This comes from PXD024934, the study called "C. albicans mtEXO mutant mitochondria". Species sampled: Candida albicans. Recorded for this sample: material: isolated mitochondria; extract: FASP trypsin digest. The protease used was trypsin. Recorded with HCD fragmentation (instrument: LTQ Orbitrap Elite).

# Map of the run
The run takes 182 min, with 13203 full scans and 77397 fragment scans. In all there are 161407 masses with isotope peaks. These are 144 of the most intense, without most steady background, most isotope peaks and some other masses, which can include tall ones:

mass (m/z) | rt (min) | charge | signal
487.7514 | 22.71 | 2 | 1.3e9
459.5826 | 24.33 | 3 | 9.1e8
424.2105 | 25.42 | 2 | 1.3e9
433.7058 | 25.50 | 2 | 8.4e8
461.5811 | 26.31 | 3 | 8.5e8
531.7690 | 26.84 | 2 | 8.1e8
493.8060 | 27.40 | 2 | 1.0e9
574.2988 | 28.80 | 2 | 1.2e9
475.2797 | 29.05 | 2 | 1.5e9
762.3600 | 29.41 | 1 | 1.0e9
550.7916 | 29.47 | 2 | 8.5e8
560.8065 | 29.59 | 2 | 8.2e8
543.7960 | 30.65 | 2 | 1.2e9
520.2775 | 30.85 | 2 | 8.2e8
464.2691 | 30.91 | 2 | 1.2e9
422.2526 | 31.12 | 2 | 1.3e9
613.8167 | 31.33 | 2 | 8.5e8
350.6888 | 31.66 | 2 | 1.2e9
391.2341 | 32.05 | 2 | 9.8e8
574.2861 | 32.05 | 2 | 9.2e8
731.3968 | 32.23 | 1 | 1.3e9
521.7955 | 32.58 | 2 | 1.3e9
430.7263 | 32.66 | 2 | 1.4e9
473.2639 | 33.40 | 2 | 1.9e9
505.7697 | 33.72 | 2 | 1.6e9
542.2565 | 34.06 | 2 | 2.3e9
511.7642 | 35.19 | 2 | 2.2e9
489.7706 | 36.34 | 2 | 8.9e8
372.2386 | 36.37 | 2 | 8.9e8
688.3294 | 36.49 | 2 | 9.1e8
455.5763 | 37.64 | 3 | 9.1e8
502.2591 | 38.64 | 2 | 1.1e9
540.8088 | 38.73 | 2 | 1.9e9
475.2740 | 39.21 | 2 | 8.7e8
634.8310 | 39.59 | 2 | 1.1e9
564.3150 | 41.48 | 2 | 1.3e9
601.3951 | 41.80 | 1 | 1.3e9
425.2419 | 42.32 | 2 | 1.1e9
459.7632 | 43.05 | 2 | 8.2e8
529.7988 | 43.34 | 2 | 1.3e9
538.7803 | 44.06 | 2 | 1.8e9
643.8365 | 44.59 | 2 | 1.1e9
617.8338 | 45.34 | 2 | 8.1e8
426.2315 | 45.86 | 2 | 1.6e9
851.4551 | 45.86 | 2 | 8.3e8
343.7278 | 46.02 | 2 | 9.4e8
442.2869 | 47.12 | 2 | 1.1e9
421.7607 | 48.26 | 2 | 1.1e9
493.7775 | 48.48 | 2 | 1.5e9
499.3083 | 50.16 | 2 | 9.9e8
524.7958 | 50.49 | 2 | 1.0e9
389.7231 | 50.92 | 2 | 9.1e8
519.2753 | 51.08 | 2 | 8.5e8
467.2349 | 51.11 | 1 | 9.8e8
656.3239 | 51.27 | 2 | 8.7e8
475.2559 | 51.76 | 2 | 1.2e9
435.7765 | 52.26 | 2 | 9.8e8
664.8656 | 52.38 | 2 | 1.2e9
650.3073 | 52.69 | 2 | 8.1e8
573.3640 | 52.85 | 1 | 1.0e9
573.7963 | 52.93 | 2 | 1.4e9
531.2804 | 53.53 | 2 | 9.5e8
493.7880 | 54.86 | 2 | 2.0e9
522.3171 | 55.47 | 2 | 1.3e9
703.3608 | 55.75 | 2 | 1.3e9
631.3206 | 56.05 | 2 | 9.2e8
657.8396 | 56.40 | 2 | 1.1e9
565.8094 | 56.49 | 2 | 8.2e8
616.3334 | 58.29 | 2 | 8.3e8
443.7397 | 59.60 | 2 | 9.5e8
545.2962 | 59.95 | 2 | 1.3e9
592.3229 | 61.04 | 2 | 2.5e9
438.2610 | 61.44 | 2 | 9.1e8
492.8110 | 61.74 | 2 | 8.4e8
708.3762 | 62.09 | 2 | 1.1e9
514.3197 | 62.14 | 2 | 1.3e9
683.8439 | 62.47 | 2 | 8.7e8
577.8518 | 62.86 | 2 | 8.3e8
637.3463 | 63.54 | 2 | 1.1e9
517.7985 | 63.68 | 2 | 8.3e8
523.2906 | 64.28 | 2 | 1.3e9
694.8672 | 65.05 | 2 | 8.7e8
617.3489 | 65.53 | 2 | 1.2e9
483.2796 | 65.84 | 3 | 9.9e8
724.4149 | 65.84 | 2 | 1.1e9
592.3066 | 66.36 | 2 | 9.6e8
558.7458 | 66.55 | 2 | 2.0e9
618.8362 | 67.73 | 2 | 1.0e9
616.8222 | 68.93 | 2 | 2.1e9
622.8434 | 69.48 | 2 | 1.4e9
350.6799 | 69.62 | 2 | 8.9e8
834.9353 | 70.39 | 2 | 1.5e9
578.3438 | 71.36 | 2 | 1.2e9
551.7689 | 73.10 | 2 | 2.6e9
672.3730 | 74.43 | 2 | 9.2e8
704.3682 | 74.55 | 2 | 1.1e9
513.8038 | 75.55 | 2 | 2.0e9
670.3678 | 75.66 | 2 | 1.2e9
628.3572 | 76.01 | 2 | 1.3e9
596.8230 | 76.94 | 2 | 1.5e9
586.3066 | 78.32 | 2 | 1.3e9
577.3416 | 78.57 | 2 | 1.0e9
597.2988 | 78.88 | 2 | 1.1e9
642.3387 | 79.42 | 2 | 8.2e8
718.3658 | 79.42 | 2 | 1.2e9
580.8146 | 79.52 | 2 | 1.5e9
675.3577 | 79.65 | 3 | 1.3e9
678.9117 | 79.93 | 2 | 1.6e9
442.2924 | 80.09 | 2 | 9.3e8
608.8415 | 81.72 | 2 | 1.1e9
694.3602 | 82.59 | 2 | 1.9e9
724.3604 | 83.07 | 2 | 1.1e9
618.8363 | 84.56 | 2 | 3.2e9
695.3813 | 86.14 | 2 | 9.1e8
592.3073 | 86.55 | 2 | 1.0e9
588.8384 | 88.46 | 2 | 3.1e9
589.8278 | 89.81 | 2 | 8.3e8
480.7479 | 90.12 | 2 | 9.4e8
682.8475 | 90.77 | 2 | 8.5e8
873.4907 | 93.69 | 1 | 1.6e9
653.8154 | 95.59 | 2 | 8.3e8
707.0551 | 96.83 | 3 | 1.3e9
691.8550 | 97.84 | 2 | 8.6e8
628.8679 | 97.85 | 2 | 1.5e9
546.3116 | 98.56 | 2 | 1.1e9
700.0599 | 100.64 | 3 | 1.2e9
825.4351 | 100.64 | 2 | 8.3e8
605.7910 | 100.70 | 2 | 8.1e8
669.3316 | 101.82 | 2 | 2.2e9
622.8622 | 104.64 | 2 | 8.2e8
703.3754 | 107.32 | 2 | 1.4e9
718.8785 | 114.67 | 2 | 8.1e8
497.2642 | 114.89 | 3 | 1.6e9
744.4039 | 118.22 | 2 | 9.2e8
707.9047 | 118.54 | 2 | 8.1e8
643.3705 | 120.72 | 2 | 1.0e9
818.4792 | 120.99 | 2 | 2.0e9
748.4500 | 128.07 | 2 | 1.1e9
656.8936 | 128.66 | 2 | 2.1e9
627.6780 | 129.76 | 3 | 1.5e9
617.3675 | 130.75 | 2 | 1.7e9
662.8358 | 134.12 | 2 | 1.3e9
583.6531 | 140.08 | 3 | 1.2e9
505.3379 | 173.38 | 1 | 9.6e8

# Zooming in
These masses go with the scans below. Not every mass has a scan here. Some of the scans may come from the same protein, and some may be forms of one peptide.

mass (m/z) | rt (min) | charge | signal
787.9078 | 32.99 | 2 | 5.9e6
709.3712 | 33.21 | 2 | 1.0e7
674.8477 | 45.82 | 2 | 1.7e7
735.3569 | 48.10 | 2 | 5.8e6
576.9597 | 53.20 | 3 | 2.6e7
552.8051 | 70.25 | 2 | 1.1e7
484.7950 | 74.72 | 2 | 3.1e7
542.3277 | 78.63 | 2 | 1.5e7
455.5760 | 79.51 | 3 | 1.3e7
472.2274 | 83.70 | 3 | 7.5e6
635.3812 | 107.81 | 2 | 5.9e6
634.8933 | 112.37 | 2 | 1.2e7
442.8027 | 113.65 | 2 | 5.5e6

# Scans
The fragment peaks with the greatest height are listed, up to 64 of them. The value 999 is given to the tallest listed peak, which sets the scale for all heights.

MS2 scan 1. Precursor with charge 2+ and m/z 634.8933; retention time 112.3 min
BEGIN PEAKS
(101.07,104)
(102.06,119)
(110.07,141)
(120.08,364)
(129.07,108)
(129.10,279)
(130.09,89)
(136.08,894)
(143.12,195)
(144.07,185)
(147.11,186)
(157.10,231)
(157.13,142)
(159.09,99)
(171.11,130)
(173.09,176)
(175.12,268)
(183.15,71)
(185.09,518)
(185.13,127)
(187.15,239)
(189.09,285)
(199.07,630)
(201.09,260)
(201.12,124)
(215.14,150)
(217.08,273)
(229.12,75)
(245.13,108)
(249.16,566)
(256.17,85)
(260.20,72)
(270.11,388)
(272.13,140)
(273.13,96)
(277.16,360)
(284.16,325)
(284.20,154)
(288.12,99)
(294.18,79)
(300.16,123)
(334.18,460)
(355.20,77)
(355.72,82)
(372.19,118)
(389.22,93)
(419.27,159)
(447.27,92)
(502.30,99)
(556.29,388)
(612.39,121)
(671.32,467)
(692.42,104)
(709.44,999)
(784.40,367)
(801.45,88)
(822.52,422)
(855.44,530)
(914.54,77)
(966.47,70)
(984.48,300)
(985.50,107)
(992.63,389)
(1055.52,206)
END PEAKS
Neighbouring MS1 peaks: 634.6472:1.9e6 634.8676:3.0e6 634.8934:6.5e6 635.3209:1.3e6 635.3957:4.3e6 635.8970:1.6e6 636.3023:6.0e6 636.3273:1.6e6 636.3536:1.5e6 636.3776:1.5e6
Proposed sequence: YLGILPPVAVAR
Match probability: 99%
Close rivals: none close
Ions assigned:
ion	m/z
y7	709.44
immonium Y	136.08
a2	249.16
b3	334.18
y8	822.52
y10	992.63
b2	277.16
y1	175.12
a4	419.27
LGI internal	284.20
y6	612.39
y7-17	692.42
b4	447.27
PPV internal	294.18

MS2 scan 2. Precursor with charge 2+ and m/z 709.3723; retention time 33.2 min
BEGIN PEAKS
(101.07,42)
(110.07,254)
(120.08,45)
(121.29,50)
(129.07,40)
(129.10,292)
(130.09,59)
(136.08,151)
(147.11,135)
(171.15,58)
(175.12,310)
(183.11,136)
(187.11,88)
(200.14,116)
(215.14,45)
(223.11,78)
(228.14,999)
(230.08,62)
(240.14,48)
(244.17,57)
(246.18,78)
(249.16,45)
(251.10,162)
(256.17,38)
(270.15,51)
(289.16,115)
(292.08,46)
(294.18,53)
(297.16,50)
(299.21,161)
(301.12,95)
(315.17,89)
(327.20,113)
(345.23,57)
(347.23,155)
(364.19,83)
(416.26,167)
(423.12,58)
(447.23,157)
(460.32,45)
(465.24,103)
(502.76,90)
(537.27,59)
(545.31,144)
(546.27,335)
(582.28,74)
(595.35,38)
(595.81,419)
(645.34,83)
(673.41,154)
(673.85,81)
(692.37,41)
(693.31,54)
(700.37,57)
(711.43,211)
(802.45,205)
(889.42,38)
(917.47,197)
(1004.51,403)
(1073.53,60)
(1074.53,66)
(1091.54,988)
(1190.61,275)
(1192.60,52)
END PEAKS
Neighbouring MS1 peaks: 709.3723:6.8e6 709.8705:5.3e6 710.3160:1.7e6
Proposed sequence: AGVVSSDEKEAGLR
Match probability: 99%
Close rivals: none close
Ions assigned:
ion	m/z
b3	228.14
y10	1091.54
y11^2+	595.81
y9	1004.51
y10^2+	546.27
y1	175.12
y11	1190.61
y7	802.45
y8	917.47
y4	416.26
a4	299.21
y6	673.41
y5	545.31
a3	200.14
b4	327.20
y9^2+	502.76
VS internal	187.11
y12^2+	645.34
y13^2+	673.85
b11 iso1	1074.53
b11	1073.53
precursor-18^2+	700.37
y3	345.23
a2	101.07
b2	129.07
GVV internal	256.17

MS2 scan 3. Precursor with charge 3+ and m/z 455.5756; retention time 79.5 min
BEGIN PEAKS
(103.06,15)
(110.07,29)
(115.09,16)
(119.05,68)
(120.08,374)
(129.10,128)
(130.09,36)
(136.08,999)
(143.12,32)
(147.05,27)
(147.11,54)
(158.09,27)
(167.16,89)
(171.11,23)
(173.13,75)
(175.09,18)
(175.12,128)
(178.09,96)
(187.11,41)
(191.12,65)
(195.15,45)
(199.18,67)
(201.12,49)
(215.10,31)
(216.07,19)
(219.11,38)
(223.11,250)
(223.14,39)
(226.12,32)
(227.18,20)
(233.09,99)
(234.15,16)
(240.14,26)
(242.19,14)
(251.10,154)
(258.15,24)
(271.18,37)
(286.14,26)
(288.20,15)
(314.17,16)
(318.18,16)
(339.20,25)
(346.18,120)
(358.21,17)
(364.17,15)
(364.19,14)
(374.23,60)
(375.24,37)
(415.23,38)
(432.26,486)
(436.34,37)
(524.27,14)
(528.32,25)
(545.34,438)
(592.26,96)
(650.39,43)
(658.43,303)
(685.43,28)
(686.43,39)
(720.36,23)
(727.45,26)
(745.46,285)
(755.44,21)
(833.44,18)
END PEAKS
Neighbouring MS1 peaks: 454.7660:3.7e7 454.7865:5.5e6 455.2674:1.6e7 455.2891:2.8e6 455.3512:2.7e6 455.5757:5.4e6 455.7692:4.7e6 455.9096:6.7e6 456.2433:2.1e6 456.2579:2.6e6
Proposed sequence: FAVDVLKPMGC[+57.0215]K
Match probability: 90%
Close rivals: none close
Ions assigned:
ion	m/z
immonium F	120.08
y1-18	129.10
y5	592.26
a2	191.12
y1	147.11
b2	219.11
y1-17	130.09
y6	720.36
b7-18	755.44
y7	833.44
b3	318.18
y3	364.17
y9^2+	524.27
Looks chimeric with: YSLLGSIR [z=2] - y1 175.12, b2 251.10, y2 288.20, b3 364.19, y3 375.24, y4 432.26, y5 545.34, y6 658.43, y7 745.46

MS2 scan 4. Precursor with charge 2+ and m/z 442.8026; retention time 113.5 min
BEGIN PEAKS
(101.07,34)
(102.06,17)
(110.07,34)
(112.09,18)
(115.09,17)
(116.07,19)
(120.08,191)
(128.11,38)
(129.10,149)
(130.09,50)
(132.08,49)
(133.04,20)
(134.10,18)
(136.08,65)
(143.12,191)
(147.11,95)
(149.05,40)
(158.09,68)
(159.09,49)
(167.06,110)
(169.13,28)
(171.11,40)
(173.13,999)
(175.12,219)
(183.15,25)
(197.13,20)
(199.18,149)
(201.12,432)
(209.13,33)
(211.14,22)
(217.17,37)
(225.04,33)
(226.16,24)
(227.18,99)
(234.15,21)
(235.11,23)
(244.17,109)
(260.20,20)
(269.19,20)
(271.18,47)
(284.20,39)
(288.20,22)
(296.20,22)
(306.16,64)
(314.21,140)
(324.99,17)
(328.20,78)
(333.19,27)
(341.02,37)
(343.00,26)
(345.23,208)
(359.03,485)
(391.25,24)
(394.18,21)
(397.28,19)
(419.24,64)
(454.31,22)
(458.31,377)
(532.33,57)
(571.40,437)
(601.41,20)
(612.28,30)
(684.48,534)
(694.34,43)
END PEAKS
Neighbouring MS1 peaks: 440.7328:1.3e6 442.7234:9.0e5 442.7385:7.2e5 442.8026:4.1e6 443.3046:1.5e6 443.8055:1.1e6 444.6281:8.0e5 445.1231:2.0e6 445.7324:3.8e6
Proposed sequence: SLLLLGIR
Match probability: 99%
Close rivals: none close
Ions assigned:
ion	m/z
a2	173.13
y6	684.48
y5	571.40
b2	201.12
y4	458.31
y1	175.12
y3	345.23
LG-28 internal	143.12
LL-28 internal	199.18
b3	314.21
LL internal	227.18
y3-17	328.20
y1-17	158.09
y2-17	271.18
LG internal	171.11
LLG internal	284.20
b3-18	296.20
y2	288.20
LLLG internal	397.28
immonium R-17	112.09

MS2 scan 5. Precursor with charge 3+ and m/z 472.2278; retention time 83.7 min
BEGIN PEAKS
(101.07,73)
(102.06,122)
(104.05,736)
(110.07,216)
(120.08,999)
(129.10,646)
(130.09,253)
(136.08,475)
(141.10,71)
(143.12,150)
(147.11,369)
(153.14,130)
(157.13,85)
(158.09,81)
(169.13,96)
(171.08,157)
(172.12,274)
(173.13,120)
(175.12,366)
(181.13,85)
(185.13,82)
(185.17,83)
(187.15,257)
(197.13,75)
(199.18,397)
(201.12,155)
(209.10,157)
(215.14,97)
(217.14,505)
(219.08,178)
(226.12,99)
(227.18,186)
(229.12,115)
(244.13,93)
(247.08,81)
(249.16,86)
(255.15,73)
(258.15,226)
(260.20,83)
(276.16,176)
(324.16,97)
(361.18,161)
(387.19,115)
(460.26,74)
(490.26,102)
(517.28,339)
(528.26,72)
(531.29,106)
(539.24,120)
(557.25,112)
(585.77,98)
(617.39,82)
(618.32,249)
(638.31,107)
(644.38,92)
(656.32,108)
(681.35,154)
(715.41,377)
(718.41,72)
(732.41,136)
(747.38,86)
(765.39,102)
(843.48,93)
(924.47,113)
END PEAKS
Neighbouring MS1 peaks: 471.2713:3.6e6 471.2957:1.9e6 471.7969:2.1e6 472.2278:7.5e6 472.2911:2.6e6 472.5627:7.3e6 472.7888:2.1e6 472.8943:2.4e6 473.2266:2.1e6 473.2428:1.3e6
Proposed sequence: MLDMDKYLEEK
Match probability: 99%
Close rivals: none close
Ions assigned:
ion	m/z
immonium M	104.05
y1-18	129.10
a2	217.14
immonium Y	136.08
y1	147.11
y1-17	130.09
y2-18	258.15
y2	276.16
y5	681.35
immonium E	102.06
y3-18	387.19
y7	924.47
y9^2+	585.77
y8^2+	528.26

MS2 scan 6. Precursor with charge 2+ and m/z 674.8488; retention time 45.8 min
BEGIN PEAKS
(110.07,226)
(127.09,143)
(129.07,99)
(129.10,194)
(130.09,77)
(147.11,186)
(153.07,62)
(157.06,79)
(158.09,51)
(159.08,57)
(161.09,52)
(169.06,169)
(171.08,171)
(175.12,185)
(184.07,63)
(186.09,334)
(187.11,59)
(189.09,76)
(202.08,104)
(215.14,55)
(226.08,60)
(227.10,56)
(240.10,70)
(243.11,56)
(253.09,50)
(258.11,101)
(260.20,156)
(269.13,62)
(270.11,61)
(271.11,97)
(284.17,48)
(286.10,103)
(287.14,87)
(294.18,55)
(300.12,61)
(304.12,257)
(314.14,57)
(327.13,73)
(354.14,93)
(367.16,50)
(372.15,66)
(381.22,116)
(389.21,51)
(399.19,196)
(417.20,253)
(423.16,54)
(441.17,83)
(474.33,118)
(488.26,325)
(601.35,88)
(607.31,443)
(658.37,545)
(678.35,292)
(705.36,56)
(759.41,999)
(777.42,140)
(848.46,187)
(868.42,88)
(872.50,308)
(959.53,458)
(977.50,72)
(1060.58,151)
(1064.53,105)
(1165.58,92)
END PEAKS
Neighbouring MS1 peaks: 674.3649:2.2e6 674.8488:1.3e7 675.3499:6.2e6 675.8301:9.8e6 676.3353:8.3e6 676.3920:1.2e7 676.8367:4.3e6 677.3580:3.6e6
Proposed sequence: GGSSTSITGIANQR
Match probability: 99%
Close rivals: none close
Ions assigned:
ion	m/z
y7	759.41
y6	658.37
y9	959.53
y4	488.26
y8	872.50
y1	175.12
y10	1060.58
b3	202.08
b4-18	271.11
y5	601.35
b5-18	372.15
b3-18	184.07
y1-17	158.09

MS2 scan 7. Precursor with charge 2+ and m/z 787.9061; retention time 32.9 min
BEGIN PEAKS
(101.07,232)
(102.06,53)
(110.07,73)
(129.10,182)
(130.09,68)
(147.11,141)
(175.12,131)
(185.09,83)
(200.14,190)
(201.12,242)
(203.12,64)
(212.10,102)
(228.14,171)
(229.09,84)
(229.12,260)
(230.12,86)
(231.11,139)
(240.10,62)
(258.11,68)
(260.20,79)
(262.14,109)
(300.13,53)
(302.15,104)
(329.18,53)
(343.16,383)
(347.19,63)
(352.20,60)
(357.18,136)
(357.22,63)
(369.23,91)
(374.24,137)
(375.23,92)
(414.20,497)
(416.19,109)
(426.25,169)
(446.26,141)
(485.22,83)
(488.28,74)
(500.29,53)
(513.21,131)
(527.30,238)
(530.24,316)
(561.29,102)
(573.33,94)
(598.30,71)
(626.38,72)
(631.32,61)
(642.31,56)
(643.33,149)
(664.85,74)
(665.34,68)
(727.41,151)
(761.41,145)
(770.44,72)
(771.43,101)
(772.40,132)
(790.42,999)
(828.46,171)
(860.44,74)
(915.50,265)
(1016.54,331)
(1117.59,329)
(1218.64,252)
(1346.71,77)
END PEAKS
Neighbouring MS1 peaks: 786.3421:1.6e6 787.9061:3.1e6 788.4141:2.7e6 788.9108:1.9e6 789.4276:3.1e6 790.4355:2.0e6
Proposed sequence: VEQTTTSTTVTGPPR
Match probability: 99%
Close rivals: none close
Ions assigned:
ion	m/z
y10	1016.54
y11	1117.59
y9	915.50
b2	229.12
y12	1218.64
a2	201.12
y5	527.30
immonium Q	101.07
y8	828.46
y4	426.25
y7	727.41
b3	357.18
y1	175.12
y3	369.23
y13	1346.71
y13-18^2+	664.85
y13-17^2+	665.34
y3-17	352.20
b6-18	642.31
immonium E	102.06
a3	329.18

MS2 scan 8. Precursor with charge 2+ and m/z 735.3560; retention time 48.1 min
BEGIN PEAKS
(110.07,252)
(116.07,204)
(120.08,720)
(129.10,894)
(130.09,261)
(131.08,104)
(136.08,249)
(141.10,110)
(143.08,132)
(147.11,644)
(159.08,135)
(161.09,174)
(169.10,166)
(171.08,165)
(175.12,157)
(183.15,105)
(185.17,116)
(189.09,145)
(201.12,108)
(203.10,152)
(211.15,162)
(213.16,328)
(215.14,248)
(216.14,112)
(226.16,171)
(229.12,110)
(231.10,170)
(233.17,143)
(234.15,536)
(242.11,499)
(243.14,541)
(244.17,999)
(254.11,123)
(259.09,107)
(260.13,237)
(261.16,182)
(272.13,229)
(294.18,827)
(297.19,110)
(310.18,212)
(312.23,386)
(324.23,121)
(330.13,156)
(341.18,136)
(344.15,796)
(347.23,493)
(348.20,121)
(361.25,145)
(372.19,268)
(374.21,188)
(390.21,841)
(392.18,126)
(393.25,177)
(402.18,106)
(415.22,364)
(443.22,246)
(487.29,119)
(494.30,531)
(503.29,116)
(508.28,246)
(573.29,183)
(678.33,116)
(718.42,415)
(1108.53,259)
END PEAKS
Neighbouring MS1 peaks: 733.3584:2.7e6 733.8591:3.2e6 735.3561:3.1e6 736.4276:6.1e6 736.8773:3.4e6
Proposed sequence: STTEEYTYHIPK selected as M+1
Match probability: 55%
Close rivals: none close
Ions assigned:
ion	m/z
y2	244.17
y1-18	129.10
y1	147.11
y4	494.30
y1-17	130.09
immonium H	110.07
immonium Y	136.08
b3-18	272.13
a2	161.09
y2-18	226.16
b2-18	171.08
b2	189.09
TYH internal	402.18

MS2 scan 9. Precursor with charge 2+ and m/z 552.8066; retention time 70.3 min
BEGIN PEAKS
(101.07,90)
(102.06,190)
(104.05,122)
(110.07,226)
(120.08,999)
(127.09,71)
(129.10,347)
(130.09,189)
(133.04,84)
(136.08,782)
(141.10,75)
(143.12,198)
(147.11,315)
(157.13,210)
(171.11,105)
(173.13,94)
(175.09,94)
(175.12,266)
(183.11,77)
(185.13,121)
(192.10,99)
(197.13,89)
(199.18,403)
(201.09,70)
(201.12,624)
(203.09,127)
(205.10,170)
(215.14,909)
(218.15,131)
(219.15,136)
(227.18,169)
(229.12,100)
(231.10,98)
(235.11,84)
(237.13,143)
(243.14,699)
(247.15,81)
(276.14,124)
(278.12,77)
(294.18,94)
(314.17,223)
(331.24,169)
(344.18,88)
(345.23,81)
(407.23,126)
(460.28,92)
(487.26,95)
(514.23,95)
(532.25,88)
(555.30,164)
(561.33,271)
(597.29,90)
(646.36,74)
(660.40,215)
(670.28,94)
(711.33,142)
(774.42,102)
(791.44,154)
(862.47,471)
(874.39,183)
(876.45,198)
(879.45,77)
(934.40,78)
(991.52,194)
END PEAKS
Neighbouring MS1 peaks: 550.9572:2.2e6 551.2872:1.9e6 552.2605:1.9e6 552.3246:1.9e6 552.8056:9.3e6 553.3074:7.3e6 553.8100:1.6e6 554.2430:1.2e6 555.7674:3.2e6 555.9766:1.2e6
Proposed sequence: IEAMVTELAK
Match probability: 99%
Close rivals: none close
Ions assigned:
ion	m/z
a2	215.14
b2	243.14
y2-17	201.12
y8	862.47
y1-18	129.10
y1	147.11
y5	561.33
b3	314.17
y6	660.40
y9	991.52
immonium E	102.06
y1-17	130.09
y3	331.24
y7	791.44
y2	218.15
immonium M	104.05
y7-17	774.42
y9-18^2+	487.26
y4	460.28
TEL internal	344.18

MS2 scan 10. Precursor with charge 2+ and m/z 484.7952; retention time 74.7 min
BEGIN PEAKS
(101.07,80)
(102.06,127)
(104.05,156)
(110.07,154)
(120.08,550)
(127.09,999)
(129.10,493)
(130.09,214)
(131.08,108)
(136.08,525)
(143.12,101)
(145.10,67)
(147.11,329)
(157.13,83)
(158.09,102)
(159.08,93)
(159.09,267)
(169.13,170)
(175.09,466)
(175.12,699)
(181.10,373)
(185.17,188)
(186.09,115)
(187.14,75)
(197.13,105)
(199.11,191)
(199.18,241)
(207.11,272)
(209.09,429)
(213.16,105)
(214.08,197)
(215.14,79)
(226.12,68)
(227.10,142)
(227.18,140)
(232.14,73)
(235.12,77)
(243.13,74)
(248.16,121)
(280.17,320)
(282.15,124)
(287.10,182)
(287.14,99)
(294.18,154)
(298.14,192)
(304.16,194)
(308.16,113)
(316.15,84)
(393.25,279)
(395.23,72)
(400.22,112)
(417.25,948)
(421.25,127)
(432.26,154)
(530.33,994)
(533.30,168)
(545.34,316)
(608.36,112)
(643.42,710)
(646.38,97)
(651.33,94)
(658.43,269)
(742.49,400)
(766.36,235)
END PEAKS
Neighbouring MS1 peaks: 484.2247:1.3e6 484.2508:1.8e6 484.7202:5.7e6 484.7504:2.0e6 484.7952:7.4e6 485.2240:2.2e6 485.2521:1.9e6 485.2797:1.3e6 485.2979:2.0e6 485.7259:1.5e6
Proposed sequence: EPVLILER
Match probability: 99%
Close rivals: none close
Ions assigned:
ion	m/z
y4	530.33
y3	417.25
y5	643.42
y1	175.12
b2-18	209.09
y6	742.49
y2	304.16
a2	199.11
b2	227.10
a1	102.06
b4-18	421.25
b3-18	308.16
y3-17	400.22
y1-17	158.09
y2-17	287.14

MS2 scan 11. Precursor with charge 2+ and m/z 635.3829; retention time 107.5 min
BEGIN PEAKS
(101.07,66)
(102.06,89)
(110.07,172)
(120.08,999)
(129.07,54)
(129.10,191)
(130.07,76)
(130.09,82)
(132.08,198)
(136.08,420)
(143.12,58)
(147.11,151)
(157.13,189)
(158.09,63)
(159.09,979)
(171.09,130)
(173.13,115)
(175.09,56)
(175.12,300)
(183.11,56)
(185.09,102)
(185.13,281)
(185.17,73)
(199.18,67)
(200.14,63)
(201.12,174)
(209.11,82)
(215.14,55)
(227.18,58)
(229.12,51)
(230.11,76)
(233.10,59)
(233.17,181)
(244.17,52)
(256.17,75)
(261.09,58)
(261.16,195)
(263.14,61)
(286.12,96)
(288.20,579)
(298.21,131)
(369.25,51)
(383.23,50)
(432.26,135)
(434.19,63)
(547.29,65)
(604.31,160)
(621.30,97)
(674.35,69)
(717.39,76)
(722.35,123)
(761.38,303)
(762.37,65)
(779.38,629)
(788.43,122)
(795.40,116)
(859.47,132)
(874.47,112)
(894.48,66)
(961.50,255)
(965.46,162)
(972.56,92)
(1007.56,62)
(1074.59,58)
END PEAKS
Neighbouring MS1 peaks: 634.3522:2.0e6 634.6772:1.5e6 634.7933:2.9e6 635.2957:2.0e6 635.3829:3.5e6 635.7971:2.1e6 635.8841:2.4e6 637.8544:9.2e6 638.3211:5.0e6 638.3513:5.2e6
Proposed sequence: ALILAALGN[+0.9840]GTVR
Match probability: 99%
Close rivals: none close
Ions assigned:
ion	m/z
y1	175.12
b2	185.13
a2	157.13
y6	604.31
y4	432.26
y9	859.47
b3	298.21
y8	788.43
y10	972.56
y7	717.39
y5	547.29
y1-17	158.09

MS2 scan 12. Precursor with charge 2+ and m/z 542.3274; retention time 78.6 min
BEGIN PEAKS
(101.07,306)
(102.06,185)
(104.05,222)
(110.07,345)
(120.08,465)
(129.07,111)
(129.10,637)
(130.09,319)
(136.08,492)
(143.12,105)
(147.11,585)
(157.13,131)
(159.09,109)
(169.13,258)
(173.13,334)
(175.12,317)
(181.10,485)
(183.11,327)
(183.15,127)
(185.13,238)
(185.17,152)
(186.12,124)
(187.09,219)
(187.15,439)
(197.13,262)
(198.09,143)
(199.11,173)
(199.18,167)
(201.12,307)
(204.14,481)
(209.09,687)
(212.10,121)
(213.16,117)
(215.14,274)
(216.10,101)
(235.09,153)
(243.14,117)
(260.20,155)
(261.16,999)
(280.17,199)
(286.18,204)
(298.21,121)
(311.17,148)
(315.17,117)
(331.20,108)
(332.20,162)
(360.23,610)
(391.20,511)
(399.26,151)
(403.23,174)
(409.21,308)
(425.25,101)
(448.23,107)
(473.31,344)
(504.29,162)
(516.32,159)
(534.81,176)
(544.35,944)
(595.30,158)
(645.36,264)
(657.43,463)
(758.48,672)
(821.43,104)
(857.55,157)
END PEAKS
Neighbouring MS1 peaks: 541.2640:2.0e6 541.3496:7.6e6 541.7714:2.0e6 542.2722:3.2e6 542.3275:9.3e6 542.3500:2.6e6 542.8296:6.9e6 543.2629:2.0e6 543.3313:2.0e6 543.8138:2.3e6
Proposed sequence: EPVTLALVGGK
Match probability: 99%
Close rivals: none close
Ions assigned:
ion	m/z
y3	261.16
y6	544.35
b2-18	209.09
y8	758.48
y1-18	129.10
y4	360.23
y1	147.11
y2	204.14
y7	657.43
y5	473.31
y1-17	130.09
b4-18	409.21
TLA internal	286.18
a1	102.06
a2	199.11
y9	857.55
TLAL internal	399.26
y2-18	186.12
LAL internal	298.21

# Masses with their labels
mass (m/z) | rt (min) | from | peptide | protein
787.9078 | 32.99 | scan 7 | VEQTTTSTTVTGPPR | ARO1
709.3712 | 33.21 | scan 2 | AGVVSSDEKEAGLR | ARO1
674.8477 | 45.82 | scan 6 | GGSSTSITGIANQR | ARO1
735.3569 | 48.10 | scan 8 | STTEEYTYHIPK selected as M+1 (uncertain) | ARO1, if the peptide is right
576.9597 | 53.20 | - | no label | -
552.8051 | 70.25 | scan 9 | IEAMVTELAK | ARO1
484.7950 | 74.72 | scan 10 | EPVLILER | ARO1
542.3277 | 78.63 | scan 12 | EPVTLALVGGK | ARO1
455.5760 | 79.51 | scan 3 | FAVDVLKPMGC[+57.0215]K | ARO1
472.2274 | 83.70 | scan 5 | MLDMDKYLEEK | ARO1
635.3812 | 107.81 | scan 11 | ALILAALGN[+0.9840]GTVR | ARO1
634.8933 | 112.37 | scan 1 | YLGILPPVAVAR | ARO1
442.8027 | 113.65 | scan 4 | SLLLLGIR | ARO1

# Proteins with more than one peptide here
- Scans 1, 2, 3, 4, 5, 6, 7, 9, 10, 11 and 12: 11 peptides of Pentafunctional AROM polypeptide (ARO1, Q5AME2). These scans cover residues 244-257, 297-308, 416-428, 580-590, 673-699, 729-742, 749-758, 811-818, 886-896 and 1124-1131 of its 1551 residues. Scan 8 may belong here too.